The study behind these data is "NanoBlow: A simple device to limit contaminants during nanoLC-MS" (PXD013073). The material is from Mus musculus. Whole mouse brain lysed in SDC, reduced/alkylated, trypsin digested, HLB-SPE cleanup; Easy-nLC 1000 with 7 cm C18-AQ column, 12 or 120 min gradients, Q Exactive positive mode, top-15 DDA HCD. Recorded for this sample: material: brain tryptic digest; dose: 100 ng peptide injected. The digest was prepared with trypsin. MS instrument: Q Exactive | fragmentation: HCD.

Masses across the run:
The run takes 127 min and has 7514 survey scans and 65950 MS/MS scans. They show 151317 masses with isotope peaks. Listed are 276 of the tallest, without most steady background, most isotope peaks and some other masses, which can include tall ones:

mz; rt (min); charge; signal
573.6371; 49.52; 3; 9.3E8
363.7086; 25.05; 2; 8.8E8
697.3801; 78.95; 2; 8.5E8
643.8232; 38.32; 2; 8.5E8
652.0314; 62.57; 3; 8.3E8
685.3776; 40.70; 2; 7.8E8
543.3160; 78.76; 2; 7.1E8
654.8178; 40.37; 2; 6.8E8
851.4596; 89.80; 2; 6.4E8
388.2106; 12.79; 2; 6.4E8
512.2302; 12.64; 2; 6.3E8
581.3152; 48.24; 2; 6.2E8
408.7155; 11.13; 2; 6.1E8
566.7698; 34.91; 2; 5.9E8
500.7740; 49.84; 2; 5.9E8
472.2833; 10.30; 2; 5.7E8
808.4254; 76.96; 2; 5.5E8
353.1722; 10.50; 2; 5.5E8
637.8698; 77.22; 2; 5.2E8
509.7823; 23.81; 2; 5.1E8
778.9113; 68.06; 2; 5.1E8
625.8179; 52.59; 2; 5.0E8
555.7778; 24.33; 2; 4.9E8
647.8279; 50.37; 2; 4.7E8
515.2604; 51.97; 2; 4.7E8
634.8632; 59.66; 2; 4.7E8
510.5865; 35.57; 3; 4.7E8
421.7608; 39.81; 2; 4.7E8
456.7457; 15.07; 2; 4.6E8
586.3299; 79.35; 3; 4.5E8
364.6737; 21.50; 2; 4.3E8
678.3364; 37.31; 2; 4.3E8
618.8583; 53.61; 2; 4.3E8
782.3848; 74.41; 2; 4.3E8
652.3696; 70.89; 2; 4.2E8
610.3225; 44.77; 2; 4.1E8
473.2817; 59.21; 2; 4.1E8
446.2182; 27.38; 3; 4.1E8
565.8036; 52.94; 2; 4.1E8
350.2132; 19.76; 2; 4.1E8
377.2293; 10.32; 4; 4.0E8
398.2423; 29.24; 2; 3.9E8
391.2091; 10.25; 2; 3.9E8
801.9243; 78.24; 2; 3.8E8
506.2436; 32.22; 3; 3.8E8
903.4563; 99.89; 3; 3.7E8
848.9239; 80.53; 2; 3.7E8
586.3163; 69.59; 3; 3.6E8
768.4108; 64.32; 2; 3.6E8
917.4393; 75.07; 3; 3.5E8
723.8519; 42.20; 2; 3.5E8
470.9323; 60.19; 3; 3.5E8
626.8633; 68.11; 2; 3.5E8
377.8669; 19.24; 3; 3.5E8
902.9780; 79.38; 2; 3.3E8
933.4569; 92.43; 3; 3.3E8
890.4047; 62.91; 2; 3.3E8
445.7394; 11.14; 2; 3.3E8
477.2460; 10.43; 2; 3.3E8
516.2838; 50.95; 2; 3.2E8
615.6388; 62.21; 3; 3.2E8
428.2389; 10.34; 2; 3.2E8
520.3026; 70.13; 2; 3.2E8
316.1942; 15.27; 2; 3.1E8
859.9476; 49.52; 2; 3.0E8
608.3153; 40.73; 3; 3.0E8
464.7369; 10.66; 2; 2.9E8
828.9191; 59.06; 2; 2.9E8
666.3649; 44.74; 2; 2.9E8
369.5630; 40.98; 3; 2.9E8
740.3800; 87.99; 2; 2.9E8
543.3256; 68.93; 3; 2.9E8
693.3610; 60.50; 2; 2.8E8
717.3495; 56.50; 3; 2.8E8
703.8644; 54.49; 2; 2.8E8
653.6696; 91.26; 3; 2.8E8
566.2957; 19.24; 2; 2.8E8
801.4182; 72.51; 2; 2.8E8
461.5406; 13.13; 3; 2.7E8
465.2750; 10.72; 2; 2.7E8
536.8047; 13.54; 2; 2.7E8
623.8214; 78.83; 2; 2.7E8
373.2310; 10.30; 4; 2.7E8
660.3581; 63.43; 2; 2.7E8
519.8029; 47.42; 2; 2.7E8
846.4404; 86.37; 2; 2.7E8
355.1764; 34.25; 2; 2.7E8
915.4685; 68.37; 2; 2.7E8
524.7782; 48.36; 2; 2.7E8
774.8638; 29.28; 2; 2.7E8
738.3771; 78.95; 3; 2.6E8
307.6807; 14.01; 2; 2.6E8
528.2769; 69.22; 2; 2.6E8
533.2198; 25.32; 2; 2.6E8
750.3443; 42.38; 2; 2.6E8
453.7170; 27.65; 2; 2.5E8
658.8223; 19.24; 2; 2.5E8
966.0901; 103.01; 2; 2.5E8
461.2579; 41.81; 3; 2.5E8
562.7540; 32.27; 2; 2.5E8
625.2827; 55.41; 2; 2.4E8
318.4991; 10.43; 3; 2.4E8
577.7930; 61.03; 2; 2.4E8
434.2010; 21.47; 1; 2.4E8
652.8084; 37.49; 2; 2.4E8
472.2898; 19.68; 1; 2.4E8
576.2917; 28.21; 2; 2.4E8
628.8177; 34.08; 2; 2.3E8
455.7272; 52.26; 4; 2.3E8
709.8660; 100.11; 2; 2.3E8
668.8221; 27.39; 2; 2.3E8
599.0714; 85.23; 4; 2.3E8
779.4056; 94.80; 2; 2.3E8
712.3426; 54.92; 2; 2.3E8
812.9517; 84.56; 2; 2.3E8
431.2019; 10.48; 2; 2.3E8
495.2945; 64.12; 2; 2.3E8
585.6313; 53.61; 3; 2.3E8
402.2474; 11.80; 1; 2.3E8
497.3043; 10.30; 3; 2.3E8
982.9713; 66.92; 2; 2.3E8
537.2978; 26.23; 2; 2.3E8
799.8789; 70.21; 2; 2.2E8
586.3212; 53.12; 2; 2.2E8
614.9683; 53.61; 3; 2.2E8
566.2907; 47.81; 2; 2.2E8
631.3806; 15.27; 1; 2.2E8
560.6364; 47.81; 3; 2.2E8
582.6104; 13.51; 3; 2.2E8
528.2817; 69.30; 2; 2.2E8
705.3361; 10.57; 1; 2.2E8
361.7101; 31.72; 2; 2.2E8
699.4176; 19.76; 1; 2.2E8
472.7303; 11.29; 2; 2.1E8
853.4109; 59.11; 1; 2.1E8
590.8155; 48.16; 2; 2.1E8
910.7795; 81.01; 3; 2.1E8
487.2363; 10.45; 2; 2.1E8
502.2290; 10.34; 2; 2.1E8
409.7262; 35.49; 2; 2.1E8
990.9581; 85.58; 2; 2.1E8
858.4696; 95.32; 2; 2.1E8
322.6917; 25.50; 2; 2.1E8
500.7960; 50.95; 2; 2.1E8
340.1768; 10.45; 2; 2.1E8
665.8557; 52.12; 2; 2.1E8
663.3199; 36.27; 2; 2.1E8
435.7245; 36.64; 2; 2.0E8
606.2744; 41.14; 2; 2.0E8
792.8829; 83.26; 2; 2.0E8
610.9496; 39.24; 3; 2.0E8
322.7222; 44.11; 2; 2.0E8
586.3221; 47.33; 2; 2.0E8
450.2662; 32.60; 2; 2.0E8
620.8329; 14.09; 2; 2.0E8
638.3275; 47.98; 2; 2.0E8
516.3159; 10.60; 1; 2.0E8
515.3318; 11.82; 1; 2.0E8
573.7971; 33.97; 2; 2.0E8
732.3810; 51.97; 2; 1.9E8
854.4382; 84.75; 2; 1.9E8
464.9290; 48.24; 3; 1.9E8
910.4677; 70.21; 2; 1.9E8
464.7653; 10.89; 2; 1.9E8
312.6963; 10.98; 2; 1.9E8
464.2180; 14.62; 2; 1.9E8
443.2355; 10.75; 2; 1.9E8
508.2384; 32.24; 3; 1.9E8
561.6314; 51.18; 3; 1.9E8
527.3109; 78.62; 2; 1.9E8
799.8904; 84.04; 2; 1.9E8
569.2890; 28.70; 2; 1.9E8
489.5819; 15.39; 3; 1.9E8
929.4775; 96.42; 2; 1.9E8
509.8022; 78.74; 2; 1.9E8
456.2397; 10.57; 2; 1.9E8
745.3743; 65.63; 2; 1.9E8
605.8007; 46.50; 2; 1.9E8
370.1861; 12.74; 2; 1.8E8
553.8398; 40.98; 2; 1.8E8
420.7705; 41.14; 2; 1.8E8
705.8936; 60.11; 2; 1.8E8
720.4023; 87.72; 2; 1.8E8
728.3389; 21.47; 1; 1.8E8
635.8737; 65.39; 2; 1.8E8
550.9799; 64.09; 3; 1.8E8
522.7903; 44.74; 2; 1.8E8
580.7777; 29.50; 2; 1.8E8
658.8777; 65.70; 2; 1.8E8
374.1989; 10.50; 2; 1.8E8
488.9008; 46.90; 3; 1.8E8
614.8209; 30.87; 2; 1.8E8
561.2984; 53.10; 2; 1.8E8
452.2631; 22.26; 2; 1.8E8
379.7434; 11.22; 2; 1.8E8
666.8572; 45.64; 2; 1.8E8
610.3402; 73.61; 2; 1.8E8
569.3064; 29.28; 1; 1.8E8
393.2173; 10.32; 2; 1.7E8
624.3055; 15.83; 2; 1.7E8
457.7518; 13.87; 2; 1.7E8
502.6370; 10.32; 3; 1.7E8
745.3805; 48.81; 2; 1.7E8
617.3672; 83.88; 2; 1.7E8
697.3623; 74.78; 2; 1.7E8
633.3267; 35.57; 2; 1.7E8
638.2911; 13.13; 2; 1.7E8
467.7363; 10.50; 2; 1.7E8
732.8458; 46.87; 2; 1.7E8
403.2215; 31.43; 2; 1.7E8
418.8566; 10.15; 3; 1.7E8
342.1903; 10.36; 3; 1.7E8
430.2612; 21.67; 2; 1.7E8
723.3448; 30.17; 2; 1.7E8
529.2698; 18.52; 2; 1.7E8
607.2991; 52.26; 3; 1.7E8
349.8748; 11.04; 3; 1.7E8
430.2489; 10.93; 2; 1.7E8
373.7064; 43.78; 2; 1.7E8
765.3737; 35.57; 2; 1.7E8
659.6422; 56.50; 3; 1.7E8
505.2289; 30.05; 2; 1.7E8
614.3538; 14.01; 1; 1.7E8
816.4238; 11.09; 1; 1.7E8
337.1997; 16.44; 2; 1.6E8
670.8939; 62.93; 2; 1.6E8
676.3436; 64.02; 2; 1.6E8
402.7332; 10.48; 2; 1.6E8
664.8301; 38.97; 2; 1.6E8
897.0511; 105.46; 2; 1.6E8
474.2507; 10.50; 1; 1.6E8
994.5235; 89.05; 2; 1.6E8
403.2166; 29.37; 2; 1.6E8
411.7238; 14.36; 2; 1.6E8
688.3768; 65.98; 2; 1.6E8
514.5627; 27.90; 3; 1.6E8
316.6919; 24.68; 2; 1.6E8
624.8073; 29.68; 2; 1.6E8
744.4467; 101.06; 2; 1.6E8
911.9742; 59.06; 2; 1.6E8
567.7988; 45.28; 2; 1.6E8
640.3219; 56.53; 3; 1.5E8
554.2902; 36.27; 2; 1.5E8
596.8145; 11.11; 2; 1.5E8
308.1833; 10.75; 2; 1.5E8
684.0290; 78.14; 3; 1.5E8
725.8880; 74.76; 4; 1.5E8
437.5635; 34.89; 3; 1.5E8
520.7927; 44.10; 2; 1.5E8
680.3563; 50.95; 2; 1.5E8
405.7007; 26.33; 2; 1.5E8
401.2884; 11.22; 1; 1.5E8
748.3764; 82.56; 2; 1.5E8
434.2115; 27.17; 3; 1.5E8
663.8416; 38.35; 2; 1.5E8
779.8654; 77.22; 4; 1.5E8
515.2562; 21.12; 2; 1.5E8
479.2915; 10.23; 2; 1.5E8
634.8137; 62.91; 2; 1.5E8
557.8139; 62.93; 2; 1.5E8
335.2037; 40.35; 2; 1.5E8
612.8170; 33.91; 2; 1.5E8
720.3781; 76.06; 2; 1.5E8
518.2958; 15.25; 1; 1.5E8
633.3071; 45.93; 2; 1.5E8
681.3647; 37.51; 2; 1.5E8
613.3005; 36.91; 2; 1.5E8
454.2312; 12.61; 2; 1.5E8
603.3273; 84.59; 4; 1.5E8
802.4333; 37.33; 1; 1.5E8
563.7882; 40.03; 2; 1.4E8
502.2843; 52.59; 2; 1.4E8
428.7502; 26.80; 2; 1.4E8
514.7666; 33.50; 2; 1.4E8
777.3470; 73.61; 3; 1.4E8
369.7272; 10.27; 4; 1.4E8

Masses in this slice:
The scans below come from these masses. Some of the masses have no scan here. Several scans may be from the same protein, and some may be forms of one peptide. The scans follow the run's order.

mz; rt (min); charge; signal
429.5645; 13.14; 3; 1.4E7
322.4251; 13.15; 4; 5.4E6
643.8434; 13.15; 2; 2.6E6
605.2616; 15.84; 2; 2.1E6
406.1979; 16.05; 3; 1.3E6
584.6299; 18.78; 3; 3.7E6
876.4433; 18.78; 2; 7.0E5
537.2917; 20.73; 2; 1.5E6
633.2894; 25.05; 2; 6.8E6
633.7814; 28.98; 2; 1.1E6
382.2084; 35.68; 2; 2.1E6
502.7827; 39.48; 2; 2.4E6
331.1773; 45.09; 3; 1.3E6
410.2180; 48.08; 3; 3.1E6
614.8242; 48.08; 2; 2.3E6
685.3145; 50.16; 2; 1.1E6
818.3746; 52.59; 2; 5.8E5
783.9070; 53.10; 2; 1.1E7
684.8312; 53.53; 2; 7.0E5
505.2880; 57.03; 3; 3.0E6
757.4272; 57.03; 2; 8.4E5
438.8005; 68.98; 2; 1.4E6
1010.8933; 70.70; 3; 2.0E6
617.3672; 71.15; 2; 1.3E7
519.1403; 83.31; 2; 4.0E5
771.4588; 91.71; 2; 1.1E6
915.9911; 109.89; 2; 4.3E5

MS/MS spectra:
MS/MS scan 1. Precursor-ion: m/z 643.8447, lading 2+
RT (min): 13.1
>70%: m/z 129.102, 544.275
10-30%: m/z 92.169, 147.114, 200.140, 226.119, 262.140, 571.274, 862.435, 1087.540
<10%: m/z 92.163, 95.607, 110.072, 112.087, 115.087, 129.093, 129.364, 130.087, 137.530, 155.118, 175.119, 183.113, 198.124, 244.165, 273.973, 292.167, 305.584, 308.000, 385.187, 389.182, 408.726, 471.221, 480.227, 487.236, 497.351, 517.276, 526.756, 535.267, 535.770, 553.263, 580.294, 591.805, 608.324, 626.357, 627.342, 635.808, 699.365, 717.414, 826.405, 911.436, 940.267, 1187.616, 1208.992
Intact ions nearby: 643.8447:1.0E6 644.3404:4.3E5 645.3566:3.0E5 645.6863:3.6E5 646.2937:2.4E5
Peptide candidates: {"AKPQYKPPDDK": 0.99}
Protein: Microtubule-associated protein 6 (Map6, Q7TSJ2)
Assigned peaks: y1-H2O+ 129.102; y1-NH3+ 130.087; y1+ 147.114; b2-NH3+ 183.113; internal PQ-CO 198.124; b2+ 200.140; internal PQ 226.119; y2+ 262.140; internal YK 292.167; internal PQY 389.182; y8-NH3++ 487.236; internal KPQY 517.276; y9-H2O++ 535.267; y9-NH3++ 535.770; y9++ 544.275; y5-H2O+ 553.263; y5+ 571.274; y10++ 608.324; y6+ 699.365; y7+ 862.435; y9+ 1087.540

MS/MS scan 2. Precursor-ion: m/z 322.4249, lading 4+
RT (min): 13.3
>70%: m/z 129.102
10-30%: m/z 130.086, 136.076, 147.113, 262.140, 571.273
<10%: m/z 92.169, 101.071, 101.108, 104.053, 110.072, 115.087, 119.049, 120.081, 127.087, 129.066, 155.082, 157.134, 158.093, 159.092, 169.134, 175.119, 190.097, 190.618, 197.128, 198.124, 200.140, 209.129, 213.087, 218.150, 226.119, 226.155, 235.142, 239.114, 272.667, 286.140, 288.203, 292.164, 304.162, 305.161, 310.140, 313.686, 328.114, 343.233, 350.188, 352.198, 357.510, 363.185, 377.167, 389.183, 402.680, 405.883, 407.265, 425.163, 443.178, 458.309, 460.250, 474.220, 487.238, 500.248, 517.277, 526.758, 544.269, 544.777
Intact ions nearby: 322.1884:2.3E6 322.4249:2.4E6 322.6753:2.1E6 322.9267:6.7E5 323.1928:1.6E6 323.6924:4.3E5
The same neutral mass as scan 1, in a different charge state and at about the same time. Shared peaks include scan 1's b2+, y1+, y2+, y5+ and y9++.
Peptide candidates: {"AKPQYKPPDDK": 0.99}
Protein: Microtubule-associated protein 6 (Map6, Q7TSJ2)
Assigned peaks: immonium Q 101.071; immonium K 101.108; y1-H2O+ 129.102; y1-NH3+ 130.086; immonium Y 136.076; y1+ 147.113; b2+ 200.140; y2+ 262.140; y5++ 286.140; internal PPD 310.140; internal PDD 328.114; y6++ 350.188; y9+++ 363.185; y3+ 377.167; internal PQY 389.183; y10+++ 405.883; y4+ 474.220; y8-NH3++ 487.238; internal KPQY 517.277; y9++ 544.269; y5+ 571.273

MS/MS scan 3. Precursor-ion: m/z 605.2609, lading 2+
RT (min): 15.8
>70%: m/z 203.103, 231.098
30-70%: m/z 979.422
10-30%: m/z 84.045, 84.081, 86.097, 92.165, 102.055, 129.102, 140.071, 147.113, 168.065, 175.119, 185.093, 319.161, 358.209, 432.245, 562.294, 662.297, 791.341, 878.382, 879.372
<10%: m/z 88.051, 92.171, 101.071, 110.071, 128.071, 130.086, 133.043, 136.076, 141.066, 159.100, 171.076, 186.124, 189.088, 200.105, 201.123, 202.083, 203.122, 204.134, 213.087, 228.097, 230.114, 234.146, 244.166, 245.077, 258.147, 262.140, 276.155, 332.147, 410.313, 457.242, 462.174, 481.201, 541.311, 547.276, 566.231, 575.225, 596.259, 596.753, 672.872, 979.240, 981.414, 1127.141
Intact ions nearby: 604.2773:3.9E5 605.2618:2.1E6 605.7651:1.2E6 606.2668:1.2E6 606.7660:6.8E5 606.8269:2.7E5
Peptide candidates: {"TETSEDDLGDK": 0.99}
Protein: Receptor expression-enhancing protein 2 (Reep2, Q8VCD6)
Assigned peaks: immonium E-H2O 84.045; immonium K-NH3 84.081; immonium L/I 86.097; immonium E 102.055; y1-H2O+ 129.102; y1-NH3+ 130.086; y1+ 147.113; internal TS-H2O 171.076; internal TS 189.088; a2+ 203.103; b2-H2O+ 213.087; b2+ 231.098; internal ED 245.077; y2+ 262.140; y3+ 319.161; b3+ 332.147; y4+ 432.245; y5+ 547.276; precursor-H2O++ 596.259; precursor-NH3++ 596.753; y6+ 662.297; y7+ 791.341; y8+ 878.382; y9+ 979.422

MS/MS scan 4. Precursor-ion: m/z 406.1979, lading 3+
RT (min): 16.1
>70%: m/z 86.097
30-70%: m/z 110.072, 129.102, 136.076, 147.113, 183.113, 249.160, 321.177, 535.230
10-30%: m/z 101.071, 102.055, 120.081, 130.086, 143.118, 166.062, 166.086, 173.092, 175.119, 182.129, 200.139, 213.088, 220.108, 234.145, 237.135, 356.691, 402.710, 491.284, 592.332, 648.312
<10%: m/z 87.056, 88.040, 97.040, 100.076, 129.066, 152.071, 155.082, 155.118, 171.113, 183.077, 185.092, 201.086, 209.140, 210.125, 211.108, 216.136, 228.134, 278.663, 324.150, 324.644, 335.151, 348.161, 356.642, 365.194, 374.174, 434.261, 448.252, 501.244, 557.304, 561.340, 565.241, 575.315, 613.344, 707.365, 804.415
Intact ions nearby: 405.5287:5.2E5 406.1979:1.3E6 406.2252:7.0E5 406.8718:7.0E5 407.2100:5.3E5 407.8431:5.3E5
Peptide candidates: {"QM[+15.9949]HPDTGISSK": 0.99}
Protein: a variant or close relative of Histone H2B type 1-C/E/G (H2bc4, Q6ZWY9)
Assigned peaks: immonium L/I 86.097; immonium D 88.040; a1+ 101.071; immonium H 110.072; y1-H2O+ 129.102; y1-NH3+ 130.086; internal GI-CO 143.118; y1+ 147.113; internal GI 171.113; internal PD-CO 185.092; internal PD 213.088; y2-H2O+ 216.136; y2+ 234.145; y3+ 321.177; y8++ 402.710; y4+ 434.261; y5+ 491.284; y6-NH3+ 575.315; y6+ 592.332; y7+ 707.365; y8+ 804.415

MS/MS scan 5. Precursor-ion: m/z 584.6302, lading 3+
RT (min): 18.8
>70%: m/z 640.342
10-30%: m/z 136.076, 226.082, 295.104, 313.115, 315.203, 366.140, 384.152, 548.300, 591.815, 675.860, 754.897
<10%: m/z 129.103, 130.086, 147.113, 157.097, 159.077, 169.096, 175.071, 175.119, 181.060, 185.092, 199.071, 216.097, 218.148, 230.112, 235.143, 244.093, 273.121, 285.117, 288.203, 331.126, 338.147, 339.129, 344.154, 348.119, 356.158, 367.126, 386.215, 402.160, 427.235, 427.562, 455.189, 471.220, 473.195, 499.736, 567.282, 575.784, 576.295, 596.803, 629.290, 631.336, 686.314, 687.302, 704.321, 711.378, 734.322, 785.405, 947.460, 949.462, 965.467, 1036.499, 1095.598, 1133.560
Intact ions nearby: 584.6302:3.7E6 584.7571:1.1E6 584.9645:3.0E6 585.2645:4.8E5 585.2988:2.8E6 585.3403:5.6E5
Peptide candidates: {"ENSAAPSPGRPQSASPAK": 0.99}
Protein: Paralemmin-1 (Palm, Q9Z0P4)
Assigned peaks: y1-H2O+ 129.103; y1-NH3+ 130.086; y1+ 147.113; internal PS-CO 157.097; internal SA 159.077; internal AP 169.096; internal PS 185.092; a2+ 216.097; y2+ 218.148; b2-H2O+ 226.082; internal SAA 230.112; b2+ 244.093; internal NSA 273.121; b3-H2O+ 313.115; y3+ 315.203; b3+ 331.126; internal NSAA 344.154; b4-H2O+ 384.152; b4+ 402.160; b5-H2O+ 455.189; internal PQSAS 471.220; b5+ 473.195; y11++ 548.300; y12++ 591.815; y13-H2O++ 631.336; y13++ 640.342; y14++ 675.860; y15++ 711.378; y16++ 754.897; y11+ 1095.598

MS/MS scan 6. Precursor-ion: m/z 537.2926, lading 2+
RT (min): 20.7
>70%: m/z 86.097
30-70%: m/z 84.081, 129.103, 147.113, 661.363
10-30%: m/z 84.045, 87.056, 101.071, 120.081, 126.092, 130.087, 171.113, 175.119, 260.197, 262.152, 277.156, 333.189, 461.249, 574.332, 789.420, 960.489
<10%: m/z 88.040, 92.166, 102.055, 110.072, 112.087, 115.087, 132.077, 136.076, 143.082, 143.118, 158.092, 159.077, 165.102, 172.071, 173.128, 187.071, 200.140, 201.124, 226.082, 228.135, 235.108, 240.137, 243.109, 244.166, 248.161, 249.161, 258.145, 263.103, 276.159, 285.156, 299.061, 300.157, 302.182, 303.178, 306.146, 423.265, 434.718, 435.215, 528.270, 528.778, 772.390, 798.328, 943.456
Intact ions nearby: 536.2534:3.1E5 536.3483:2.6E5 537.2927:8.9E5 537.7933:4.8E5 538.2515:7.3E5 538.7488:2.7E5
Peptide candidates: {"LGNQSLQASR": 0.99}
Protein: Ras-related protein Rab-31 (Rab31, Q921E2)
Assigned peaks: immonium Q-NH3 84.045; immonium L/I 86.097; immonium N 87.056; immonium Q 101.071; immonium R-NH3 112.087; a2+ 143.118; y1-NH3+ 158.092; b2+ 171.113; y1+ 175.119; y2+ 262.152; b3+ 285.156; y3+ 333.189; y4+ 461.249; precursor-NH3++ 528.778; y5+ 574.332; y6+ 661.363; y7-NH3+ 772.390; y7+ 789.420; y9-NH3+ 943.456; y9+ 960.489

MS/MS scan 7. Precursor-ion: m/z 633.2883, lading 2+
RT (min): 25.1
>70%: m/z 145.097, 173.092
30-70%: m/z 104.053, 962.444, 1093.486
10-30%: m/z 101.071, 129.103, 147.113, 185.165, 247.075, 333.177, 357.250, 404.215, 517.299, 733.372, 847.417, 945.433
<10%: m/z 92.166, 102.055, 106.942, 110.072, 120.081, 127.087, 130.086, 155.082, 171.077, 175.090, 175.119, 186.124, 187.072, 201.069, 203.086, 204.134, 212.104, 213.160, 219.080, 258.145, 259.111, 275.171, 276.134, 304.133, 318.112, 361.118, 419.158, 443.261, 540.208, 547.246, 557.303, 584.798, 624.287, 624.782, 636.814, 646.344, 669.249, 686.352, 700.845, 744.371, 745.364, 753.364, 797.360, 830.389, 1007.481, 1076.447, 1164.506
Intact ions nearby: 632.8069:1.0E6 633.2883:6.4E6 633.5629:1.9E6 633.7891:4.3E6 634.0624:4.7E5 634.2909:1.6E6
Peptide candidates: {"TAMDNSEIAGEK": 0.99}
Protein: MICOS complex subunit Mic60 (Immt, Q8CAQ8)
Assigned peaks: immonium E 102.055; immonium M 104.053; y1-H2O+ 129.103; y1-NH3+ 130.086; a2+ 145.097; y1+ 147.113; b2-H2O+ 155.082; b2+ 173.092; internal AM-CO 175.090; internal GE 187.072; internal AM 203.086; internal MD-CO 219.080; internal MD 247.075; y2-H2O+ 258.145; b3+ 304.133; internal AMD 318.112; y3+ 333.177; internal MDN 361.118; y4+ 404.215; b4+ 419.158; y5+ 517.299; y10++ 547.246; precursor-H2O++ 624.287; y6+ 646.344; y7+ 733.372; y8-NH3+ 830.389; y8+ 847.417; y9+ 962.444; y10+ 1093.486

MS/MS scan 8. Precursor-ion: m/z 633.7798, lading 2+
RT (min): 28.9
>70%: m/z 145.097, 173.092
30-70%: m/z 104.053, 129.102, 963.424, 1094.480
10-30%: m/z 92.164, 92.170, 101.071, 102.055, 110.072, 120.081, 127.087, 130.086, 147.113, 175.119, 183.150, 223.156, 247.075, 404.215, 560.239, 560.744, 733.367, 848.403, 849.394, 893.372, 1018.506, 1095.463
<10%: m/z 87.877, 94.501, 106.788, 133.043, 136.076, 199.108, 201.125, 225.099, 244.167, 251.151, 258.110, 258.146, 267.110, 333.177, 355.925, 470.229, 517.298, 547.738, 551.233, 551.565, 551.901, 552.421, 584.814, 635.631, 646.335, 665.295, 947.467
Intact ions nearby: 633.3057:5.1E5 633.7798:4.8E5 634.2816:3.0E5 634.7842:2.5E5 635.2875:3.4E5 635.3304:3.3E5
Relative to scan 7, the neutral mass is about 0.98 Da heavier. Recurring here: that scan's b2+, y1+, y3+, y4+, y5+, y6+ and y7+. Shifted by that mass, divided by the ion's charge: scan 7's y8+ to 848.403, y9+ to 963.424, y10+ to 1094.480, y10++ to 547.738.
Peptide candidates: {"TAMDN[+0.9840]SEIAGEK": 0.99}
Protein: MICOS complex subunit Mic60 (Immt, Q8CAQ8)
Assigned peaks: immonium E 102.055; immonium M 104.053; y1-H2O+ 129.102; y1-NH3+ 130.086; a2+ 145.097; y1+ 147.113; b2+ 173.092; internal MD 247.075; internal AGE 258.110; y2-H2O+ 258.146; y3+ 333.177; y4+ 404.215; y5+ 517.298; y10++ 547.738; y6+ 646.335; y7+ 733.367; y8+ 848.403; y9+ 963.424; y10+ 1094.480

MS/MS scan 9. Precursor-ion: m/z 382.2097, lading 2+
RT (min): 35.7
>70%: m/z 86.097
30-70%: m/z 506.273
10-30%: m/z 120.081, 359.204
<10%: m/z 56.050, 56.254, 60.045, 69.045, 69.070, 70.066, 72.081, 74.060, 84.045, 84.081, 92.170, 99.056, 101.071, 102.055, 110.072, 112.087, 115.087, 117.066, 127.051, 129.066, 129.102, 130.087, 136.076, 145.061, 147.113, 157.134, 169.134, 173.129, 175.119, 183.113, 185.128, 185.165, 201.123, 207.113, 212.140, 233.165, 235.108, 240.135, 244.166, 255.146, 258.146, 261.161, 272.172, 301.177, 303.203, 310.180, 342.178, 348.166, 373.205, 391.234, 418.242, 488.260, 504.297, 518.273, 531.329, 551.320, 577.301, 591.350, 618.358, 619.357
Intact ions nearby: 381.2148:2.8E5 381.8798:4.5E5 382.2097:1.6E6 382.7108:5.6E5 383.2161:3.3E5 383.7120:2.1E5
Peptide candidates: {"GSLFSPR": 0.98}
Protein: Sodium channel protein type 2 subunit alpha (Scn2a, B1AWN6) (or a close relative)
Assigned peaks: immonium S 60.045; immonium P 70.066; immonium L/I 86.097; immonium R-NH3 112.087; a2+ 117.066; immonium F 120.081; b2-H2O+ 127.051; b2+ 145.061; internal SL-CO 173.129; y1+ 175.119; internal SL-H2O 183.113; internal SL 201.123; internal FS-CO 207.113; internal LF-CO 233.165; internal FS 235.108; b3-H2O+ 240.135; y2-NH3+ 255.146; b3+ 258.146; internal LF 261.161; y2+ 272.172; y5-H2O++ 301.177; y5++ 310.180; y3-NH3+ 342.178; y3+ 359.204; precursor-H2O++ 373.205; y4-H2O+ 488.260; y4+ 506.273; y5+ 619.357

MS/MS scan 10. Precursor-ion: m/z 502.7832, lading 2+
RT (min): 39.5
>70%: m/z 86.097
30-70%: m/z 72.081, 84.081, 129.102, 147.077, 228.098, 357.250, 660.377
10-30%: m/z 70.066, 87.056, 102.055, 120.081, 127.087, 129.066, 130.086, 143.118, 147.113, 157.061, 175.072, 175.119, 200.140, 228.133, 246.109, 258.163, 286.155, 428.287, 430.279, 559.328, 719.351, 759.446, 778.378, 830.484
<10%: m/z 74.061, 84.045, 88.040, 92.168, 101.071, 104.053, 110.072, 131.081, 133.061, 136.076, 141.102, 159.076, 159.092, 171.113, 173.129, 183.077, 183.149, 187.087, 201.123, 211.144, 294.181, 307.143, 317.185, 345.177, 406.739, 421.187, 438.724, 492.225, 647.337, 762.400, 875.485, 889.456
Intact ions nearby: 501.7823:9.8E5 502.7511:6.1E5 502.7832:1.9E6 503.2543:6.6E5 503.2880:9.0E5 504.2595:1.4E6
Peptide candidates: {"SSAVTMAPIK": 0.99}
Protein: Peroxiredoxin-5, mitochondrial (Prdx5, P99029)
Assigned peaks: immonium P 70.066; immonium V 72.081; immonium T 74.061; immonium K-NH3 84.081; immonium L/I 86.097; immonium M 104.053; y1-H2O+ 129.102; y1-NH3+ 130.086; internal SA-CO 131.081; internal AV-CO 143.118; a2+ 147.077; y1+ 147.113; b2-H2O+ 157.061; internal SA 159.076; internal AV 171.113; internal VT-CO 173.129; b2+ 175.072; internal PI-CO 183.149; internal VT 201.123; internal PI 211.144; b3-H2O+ 228.098; b3+ 246.109; a4+ 317.185; b4+ 345.177; y3+ 357.250; y8-H2O++ 406.739; y4+ 428.287; y5+ 559.328; y6+ 660.377; y7+ 759.446; y8+ 830.484

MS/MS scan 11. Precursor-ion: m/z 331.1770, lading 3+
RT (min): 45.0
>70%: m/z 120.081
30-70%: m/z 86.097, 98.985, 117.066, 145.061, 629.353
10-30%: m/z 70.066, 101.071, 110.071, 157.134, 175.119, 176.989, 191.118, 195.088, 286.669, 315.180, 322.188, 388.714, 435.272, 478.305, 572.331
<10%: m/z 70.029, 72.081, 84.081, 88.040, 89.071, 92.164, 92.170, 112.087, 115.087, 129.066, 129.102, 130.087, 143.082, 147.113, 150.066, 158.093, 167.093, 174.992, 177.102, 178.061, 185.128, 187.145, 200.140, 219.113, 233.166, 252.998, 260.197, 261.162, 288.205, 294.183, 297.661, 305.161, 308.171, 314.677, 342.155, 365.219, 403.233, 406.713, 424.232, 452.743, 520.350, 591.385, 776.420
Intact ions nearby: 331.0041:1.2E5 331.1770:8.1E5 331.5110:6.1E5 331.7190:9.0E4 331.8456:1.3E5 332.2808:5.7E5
Peptide candidates: {"SGAFGHLFR": 0.90}
Protein: Tubulin beta-3 chain (Tubb3, Q9ERD7)
Assigned peaks: immonium L/I 86.097; internal GA-CO 101.071; immonium H 110.071; immonium R-NH3 112.087; a2+ 117.066; immonium F 120.081; internal GA 129.066; b2+ 145.061; y1-NH3+ 158.093; internal GH-CO 167.093; y1+ 175.119; internal AF-CO 191.118; internal GH 195.088; internal AF 219.113; internal LF-CO 233.166; internal LF 261.162; y4++ 286.669; y2-NH3+ 305.161; internal GHL 308.171; y5++ 315.180; y2+ 322.188; internal FGH 342.155; y6++ 388.714; y7++ 424.232; y3+ 435.272; y8++ 452.743; y4+ 572.331; y5+ 629.353; y6+ 776.420

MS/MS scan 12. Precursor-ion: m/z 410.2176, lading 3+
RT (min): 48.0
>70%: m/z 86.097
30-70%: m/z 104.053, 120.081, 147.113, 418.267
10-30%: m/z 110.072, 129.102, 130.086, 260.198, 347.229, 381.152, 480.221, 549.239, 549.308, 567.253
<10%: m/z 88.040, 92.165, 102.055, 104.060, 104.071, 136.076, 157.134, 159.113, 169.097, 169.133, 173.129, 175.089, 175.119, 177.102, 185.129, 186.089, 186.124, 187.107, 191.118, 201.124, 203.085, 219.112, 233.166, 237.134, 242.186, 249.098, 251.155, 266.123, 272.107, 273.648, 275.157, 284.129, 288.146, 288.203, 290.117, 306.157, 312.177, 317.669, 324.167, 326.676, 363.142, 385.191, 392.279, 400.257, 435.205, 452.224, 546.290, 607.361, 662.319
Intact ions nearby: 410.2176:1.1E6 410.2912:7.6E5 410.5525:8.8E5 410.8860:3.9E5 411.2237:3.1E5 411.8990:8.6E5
Peptide candidates: {"DQHVSIMASLK": 0.99}
Protein: Microtubule-associated protein 6 (Map6, Q7TSJ2)
Assigned peaks: immonium L/I 86.097; a1+ 88.040; immonium M 104.053; immonium H 110.072; y1-H2O+ 129.102; y1-NH3+ 130.086; y1+ 147.113; internal VS-CO 159.113; internal VS-H2O 169.097; internal MA-CO 175.089; internal VS 187.107; y4-NH3++ 201.124; internal MA 203.085; internal HV 237.134; y2-H2O+ 242.186; y2+ 260.198; internal QH 266.123; internal MAS-H2O 272.107; y5++ 275.157; b5++ 284.129; internal MAS 290.117; internal HVS-H2O 306.157; internal HVS 324.167; y3+ 347.229; b3-H2O+ 363.142; b3+ 381.152; y4-H2O+ 400.257; y4+ 418.267; a4+ 452.224; b4+ 480.221; b5-H2O+ 549.239; y5+ 549.308; b5+ 567.253

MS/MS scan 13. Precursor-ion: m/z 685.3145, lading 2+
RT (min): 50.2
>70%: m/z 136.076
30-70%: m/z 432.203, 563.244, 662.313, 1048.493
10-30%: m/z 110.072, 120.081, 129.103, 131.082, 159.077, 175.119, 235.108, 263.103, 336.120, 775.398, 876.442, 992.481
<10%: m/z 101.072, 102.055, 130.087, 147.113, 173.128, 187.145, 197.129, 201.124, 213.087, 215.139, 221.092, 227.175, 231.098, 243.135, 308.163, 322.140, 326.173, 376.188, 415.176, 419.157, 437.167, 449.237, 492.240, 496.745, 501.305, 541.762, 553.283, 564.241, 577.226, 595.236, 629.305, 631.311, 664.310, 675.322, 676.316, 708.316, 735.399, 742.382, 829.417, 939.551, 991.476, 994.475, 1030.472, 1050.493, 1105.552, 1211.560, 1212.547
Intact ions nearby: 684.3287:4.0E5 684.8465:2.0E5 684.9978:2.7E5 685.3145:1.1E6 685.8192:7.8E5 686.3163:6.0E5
Peptide candidates: {"SAYGDTIVMPC[+57.0215]R": 0.99}
Protein: CD166 antigen (Alcam, Q61490)
Assigned peaks: a2+ 131.082; immonium Y 136.076; b2+ 159.077; y1+ 175.119; internal TI-CO 187.145; internal TI-H2O 197.129; internal TI 215.139; internal YG 221.092; internal AY 235.108; b3+ 322.140; internal YGD 336.120; y3-NH3+ 415.176; y3+ 432.203; internal YGDT 437.167; y4+ 563.244; b6-H2O+ 577.226; b6+ 595.236; y5+ 662.313; precursor-H2O++ 676.316; b7+ 708.316; y6+ 775.398; y7+ 876.442; y8+ 991.476; y9+ 1048.493; y10+ 1211.560

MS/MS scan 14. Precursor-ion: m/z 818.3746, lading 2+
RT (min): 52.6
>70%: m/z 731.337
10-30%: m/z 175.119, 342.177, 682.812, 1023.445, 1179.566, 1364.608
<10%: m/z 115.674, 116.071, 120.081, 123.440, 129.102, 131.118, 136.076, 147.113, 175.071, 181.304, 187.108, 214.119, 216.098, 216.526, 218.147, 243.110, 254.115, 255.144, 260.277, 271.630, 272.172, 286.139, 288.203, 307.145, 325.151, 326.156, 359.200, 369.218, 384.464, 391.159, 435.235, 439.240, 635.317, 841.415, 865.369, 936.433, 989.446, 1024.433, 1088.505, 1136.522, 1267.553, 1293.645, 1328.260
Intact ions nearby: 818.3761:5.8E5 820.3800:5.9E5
Peptide candidates: {"SSPPMLSADDAEYPR": 0.99}
Protein: SRC kinase signaling inhibitor 1 (Srcin1, Q9QWI6)
Assigned peaks: immonium Y 136.076; b2+ 175.071; y1+ 175.119; b3-H2O+ 254.115; y2-NH3+ 255.144; y2+ 272.172; internal PPM 326.156; y3+ 435.235; internal PPML 439.240; y5+ 635.317; y12++ 682.812; y13++ 731.337; y7+ 865.369; y9+ 1023.445; y10+ 1136.522; y11+ 1267.553; y12+ 1364.608

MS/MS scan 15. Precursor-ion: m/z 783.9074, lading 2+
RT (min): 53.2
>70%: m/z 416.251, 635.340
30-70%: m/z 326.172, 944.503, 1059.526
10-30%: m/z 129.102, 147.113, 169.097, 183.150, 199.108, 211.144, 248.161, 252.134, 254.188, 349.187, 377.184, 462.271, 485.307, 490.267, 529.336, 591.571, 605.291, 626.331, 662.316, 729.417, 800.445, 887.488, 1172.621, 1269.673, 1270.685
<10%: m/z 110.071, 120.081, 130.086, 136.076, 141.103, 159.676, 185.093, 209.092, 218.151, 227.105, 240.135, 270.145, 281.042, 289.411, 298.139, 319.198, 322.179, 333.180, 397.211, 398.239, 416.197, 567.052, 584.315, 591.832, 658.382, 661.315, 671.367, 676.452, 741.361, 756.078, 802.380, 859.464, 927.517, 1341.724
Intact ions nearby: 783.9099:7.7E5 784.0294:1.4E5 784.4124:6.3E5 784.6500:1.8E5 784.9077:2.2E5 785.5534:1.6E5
Peptide candidates: {"EPAPLN[+0.9840]GSAAELPATK": 0.99}
Protein: Paralemmin-1 (Palm, Q9Z0P4)
Assigned peaks: y1-H2O+ 129.102; y1-NH3+ 130.086; internal PA-CO 141.103; y1+ 147.113; internal PA 169.097; internal PL-CO 183.150; a2+ 199.108; b2-H2O+ 209.092; internal PL 211.144; b2+ 227.105; y2+ 248.161; a3+ 270.145; b3+ 298.139; y3+ 319.198; internal PLN[+0.9840] 326.172; b4-H2O+ 377.184; internal APLN[+0.9840] 397.211; y4-H2O+ 398.239; y4+ 416.251; b5-H2O+ 490.267; y5+ 529.336; b6-H2O+ 605.291; y13-H2O++ 626.331; y13++ 635.340; y6+ 658.382; b7-H2O+ 662.316; y7+ 729.417; y8+ 800.445; y9+ 887.488; y10+ 944.503; y11+ 1059.526; y12+ 1172.621; y13+ 1269.673; y13+ iso1 1270.685

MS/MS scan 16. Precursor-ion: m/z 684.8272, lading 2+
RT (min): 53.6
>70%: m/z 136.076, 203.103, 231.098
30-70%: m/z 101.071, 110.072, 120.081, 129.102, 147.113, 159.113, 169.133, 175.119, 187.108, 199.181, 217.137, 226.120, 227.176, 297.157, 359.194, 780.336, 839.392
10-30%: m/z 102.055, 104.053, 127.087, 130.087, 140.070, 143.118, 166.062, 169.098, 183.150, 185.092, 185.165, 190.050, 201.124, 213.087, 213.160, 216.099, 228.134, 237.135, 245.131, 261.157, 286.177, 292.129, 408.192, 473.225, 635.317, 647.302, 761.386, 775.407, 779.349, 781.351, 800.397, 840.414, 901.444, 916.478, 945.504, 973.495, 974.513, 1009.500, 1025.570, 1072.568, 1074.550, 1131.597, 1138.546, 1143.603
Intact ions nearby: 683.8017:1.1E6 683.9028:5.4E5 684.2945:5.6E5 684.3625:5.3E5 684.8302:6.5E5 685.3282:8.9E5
Peptide candidates: {"TEEGLGFNIM[+15.9949]GGK": 0.99}
Protein: Protein lin-7 homolog C (Lin7c, O88952)
Assigned peaks: immonium E 102.055; immonium M 104.053; immonium F 120.081; y1-H2O+ 129.102; y1-NH3+ 130.087; y1+ 147.113; y2-NH3+ 187.108; a2+ 203.103; b2-H2O+ 213.087; internal GLG 228.134; b2+ 231.098; y3+ 261.157; y4+ 408.192; y6+ 635.317; y8-CH4SO+ 775.407; y8+ 839.392; y10+ 1009.500; y11-CH4SO+ 1074.550; y11+ 1138.546

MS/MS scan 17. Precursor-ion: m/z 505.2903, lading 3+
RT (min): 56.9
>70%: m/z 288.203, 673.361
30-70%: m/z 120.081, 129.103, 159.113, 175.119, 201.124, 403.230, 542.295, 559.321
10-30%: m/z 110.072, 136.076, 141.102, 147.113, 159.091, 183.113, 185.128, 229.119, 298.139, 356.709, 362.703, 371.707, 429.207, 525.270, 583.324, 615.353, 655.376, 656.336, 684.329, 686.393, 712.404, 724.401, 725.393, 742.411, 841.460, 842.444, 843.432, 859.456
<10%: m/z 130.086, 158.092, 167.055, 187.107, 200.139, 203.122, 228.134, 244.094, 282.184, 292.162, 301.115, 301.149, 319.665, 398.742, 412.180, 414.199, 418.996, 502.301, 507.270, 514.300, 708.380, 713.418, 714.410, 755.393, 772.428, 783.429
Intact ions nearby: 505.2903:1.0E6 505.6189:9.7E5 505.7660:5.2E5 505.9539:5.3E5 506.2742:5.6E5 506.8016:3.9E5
Peptide candidates: {"KGDQILSVNGVDLR": 0.90}
Protein: Disks large homolog 4 (Dlg4, Q62108)
Assigned peaks: y1-NH3+ 158.092; internal SV-CO 159.113; y1+ 175.119; internal LS-H2O 183.113; internal SV 187.107; internal LS 201.124; internal DL 229.119; internal DQ 244.094; y2+ 288.203; internal GDQ 301.115; b3+ 301.149; b7-H2O++ 362.703; b7++ 371.707; y3+ 403.230; b4-NH3+ 412.180; internal GDQI 414.199; b4+ 429.207; y4+ 502.301; a5+ 514.300; b5-NH3+ 525.270; b5+ 542.295; y5+ 559.321; b6+ 655.376; y6-NH3+ 656.336; y6+ 673.361; a7+ 714.410; b7-H2O+ 724.401; b7-NH3+ 725.393; b7+ 742.411; y7-NH3+ 755.393; y7+ 772.428; y8-H2O+ 841.460; y8-NH3+ 842.444; y8+ 859.456

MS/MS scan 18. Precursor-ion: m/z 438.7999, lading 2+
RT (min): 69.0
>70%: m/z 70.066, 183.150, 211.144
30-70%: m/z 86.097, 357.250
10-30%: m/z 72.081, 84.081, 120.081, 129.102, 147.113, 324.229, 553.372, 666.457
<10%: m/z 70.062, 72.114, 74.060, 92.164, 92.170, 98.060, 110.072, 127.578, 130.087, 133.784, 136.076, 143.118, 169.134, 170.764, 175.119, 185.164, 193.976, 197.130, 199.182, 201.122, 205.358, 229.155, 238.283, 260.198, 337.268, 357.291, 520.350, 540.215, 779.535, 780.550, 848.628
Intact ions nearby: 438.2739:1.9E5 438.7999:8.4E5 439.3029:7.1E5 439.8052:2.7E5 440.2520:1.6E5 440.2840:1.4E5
Peptide candidates: {"PIIPVPLK": 0.99}
Protein: Microtubule-associated protein 6 (Map6, Q7TSJ2)
Assigned peaks: immonium P 70.066; immonium V 72.081; immonium K-NH3 84.081; immonium L/I 86.097; y1-H2O+ 129.102; y1-NH3+ 130.087; y1+ 147.113; internal PV-CO 169.134; a2+ 183.150; internal PV 197.130; b2+ 211.144; y2+ 260.198; b3+ 324.229; y3+ 357.250; b5+ 520.350; y5+ 553.372; y6+ 666.457; y7+ 779.535

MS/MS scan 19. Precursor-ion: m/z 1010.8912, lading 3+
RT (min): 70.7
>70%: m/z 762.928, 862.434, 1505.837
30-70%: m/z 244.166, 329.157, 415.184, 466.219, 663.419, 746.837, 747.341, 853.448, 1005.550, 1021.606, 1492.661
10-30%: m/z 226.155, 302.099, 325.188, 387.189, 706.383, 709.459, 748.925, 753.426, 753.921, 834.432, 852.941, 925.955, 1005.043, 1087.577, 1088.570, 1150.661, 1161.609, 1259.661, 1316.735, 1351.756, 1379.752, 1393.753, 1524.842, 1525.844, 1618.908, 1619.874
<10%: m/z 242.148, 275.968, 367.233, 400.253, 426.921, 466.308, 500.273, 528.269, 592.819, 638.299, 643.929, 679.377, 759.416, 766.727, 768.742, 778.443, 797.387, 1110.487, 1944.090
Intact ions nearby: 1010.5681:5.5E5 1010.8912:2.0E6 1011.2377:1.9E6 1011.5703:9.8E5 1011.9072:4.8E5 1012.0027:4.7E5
Peptide candidates: {"RGDHPWIPKPVQIPATSQPSQPVLGVPK as its M+1 isotope": 0.90}
Protein: Microtubule-associated protein 6 (Map6, Q7TSJ2)
Assigned peaks: y2-H2O+ 226.155; internal QI 242.148; y2+ 244.166; internal PVQ 325.188; b3+ 329.157; internal PVLG 367.233; y4+ 400.253; b4+ 466.219; b10++ 592.819; internal PKPVQI 663.419; b12++ 706.383; y7+ 709.459; y15++ 753.426; b13-H2O++ 753.921; b13++ 762.928; a7+ 834.432; b7+ 862.434; b18++ 1005.043; b18++ iso1 1005.550; y10+ 1021.606; b9+ 1087.577; b20-NH3++ 1088.570; b26++ 1393.753; y15+ 1505.837; b13+ 1524.842; b13+ iso1 1525.844; y16+ 1618.908

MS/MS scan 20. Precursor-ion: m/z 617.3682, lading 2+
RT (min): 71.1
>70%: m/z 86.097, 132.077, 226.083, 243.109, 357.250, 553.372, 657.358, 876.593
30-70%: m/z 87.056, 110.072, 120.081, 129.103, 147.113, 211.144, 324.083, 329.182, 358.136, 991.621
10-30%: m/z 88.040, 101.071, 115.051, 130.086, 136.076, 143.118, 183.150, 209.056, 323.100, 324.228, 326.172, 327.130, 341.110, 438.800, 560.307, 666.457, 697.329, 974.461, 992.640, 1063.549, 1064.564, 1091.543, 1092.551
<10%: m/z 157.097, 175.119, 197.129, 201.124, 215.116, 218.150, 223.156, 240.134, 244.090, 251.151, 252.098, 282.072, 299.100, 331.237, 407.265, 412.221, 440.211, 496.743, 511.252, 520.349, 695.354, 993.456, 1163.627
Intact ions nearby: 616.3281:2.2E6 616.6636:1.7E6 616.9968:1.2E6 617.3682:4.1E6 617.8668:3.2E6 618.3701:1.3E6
Against scan 18, this peptide measures about 357.14 Da heavier. Shared peaks include that scan's y1+, y3+, y5+ and y6+.
Peptide candidates: {"NQDPIIPVPLK": 0.99}
Protein: Microtubule-associated protein 6 (Map6, Q7TSJ2)
Assigned peaks: immonium L/I 86.097; a1+ 87.056; immonium D 88.040; immonium Q 101.071; y1-H2O+ 129.103; y1-NH3+ 130.086; y1+ 147.113; internal PI-CO 183.150; internal PV 197.129; internal PI 211.144; a2+ 215.116; b2-NH3+ 226.083; b2+ 243.109; internal PII 324.228; internal DPI 326.172; b3-NH3+ 341.110; y3+ 357.250; b3+ 358.136; internal IPVP 407.265; y8++ 438.800; internal PIIPV 520.349; y5+ 553.372; y6+ 666.457; y8+ 876.593; y9+ 991.621

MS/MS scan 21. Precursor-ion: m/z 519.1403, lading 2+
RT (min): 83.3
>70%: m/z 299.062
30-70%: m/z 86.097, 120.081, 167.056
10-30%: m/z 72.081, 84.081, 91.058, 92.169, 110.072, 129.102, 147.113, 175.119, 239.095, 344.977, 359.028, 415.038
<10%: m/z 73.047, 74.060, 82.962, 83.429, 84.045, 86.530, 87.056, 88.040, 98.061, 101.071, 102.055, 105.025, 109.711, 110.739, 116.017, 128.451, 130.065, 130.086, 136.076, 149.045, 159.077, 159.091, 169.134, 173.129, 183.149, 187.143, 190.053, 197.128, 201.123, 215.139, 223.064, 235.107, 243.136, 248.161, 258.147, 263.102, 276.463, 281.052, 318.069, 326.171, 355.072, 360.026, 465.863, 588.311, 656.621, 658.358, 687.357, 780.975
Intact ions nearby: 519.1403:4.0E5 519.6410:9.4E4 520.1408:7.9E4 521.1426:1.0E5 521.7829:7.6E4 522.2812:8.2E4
Peptide candidates: none found

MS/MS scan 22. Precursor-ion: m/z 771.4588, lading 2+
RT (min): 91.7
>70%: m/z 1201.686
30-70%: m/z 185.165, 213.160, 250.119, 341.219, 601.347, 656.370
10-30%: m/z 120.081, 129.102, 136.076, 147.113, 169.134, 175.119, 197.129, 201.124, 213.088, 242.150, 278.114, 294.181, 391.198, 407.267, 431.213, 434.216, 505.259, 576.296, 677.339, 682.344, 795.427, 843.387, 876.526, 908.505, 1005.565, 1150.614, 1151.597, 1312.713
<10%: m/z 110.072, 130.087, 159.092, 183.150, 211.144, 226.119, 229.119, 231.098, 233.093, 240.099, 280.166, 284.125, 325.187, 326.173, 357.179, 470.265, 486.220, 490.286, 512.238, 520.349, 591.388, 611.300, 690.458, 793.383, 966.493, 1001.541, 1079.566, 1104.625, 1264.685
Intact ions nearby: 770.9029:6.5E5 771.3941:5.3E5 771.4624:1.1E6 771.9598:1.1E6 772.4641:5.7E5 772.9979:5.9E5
Peptide candidates: {"VLQPVEGEVAILFK": 0.99}
Protein: CD166 antigen (Alcam, Q61490)
Assigned peaks: immonium F 120.081; y1-H2O+ 129.102; y1-NH3+ 130.087; y1+ 147.113; internal PV-CO 169.134; a2+ 185.165; internal PV 197.129; internal VE-CO 201.124; b2+ 213.160; internal QP 226.119; internal VE 229.119; internal LQ 242.150; y2+ 294.181; internal QPV 325.187; internal PVE 326.173; b3+ 341.219; internal GEVA 357.179; y3+ 407.267; internal PVEGE 512.238; y4+ 520.349; y5+ 591.388; y11++ 601.347; y12-H2O++ 656.370; y6+ 690.458; y8+ 876.526; y9+ 1005.565; y10+ 1104.625; y11+ 1201.686; y12-NH3+ 1312.713

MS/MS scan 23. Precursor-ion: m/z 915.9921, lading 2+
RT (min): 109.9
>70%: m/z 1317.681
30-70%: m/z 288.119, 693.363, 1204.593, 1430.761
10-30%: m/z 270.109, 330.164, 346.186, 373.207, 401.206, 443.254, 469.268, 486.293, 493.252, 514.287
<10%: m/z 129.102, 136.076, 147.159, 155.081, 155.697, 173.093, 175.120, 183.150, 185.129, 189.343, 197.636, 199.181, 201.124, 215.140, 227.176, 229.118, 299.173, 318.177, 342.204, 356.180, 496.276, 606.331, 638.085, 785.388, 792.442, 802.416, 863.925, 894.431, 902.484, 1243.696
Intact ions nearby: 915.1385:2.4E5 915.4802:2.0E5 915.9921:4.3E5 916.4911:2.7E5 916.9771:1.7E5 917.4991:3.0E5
Peptide candidates: {"ATDLLLD[-18.0106]DSLVSLFGNR": 0.40, "ATDLLLDD[-18.0106]SLVSLFGNR": 0.40}
Protein: Peroxiredoxin-5, mitochondrial (Prdx5, P99029)
Assigned peaks (first sequence): b2-H2O+ 155.081; b2+ 173.093; y1+ 175.120; internal LL-CO 199.181; internal SL 201.124; internal LL 227.176; internal DL 229.118; b3-H2O+ 270.109; b3+ 288.119; internal TDL 330.164; internal DLL 342.204; y3+ 346.186; a4+ 373.207; b4+ 401.206; internal TDLL 443.254; a5+ 486.293; y4+ 493.252; b5-H2O+ 496.276; b5+ 514.287; y5+ 606.331; y6+ 693.363; y7+ 792.442; y11+ 1204.593; y12+ 1317.681; y13+ 1430.761

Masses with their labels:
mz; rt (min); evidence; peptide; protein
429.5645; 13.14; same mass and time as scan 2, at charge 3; AKPQYKPPDDK; Map6
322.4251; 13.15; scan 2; AKPQYKPPDDK; Map6
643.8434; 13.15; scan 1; AKPQYKPPDDK; Map6
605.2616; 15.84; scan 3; TETSEDDLGDK; Reep2
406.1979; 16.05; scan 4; QM[+15.9949]HPDTGISSK; a variant or close relative of H2bc4
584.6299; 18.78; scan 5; ENSAAPSPGRPQSASPAK; Palm
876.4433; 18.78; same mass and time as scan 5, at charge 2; ENSAAPSPGRPQSASPAK; Palm
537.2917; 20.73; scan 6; LGNQSLQASR; Rab31
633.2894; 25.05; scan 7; TAMDNSEIAGEK; Immt
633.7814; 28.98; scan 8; TAMDN[+0.9840]SEIAGEK; Immt
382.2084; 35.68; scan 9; GSLFSPR; Scn2a (or a close relative)
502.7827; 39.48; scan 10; SSAVTMAPIK; Prdx5
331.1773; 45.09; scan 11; SGAFGHLFR; Tubb3
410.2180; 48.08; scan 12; DQHVSIMASLK; Map6
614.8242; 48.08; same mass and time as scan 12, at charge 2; DQHVSIMASLK; Map6
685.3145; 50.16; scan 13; SAYGDTIVMPC[+57.0215]R; Alcam
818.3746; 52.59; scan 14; SSPPMLSADDAEYPR; Srcin1
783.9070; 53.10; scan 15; EPAPLN[+0.9840]GSAAELPATK; Palm
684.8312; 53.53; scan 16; TEEGLGFNIM[+15.9949]GGK; Lin7c
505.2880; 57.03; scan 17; KGDQILSVNGVDLR; Dlg4
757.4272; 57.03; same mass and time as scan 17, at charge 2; KGDQILSVNGVDLR; Dlg4
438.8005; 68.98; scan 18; PIIPVPLK; Map6
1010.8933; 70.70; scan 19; RGDHPWIPKPVQIPATSQPSQPVLGVPK as its M+1 isotope; Map6
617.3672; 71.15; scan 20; NQDPIIPVPLK; Map6
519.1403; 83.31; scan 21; unknown; -
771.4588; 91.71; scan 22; VLQPVEGEVAILFK; Alcam
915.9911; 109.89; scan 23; ATDLLLD[-18.0106]DSLVSLFGNR (site uncertain); Prdx5

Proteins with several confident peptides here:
- Scans 1, 2, 12, 18, 19 and 20: 5 peptides of Microtubule-associated protein 6 (Map6, Q7TSJ2). These scans cover residues 166-193, 448-458, 740-750 and 841-851 of its 906 residues.
- Scans 5 and 15: 2 peptides of Paralemmin-1 (Palm, Q9Z0P4). These scans cover residues 110-127 and 338-353 of its 383 residues.
- Scans 10 and 23: 2 peptides of Peroxiredoxin-5, mitochondrial (Prdx5, P99029). These scans cover residues 44-53 and 156-172 of its 210 residues.
- Scans 13 and 22: 2 peptides of CD166 antigen (Alcam, Q61490). These scans cover residues 33-44 and 176-189 of its 583 residues.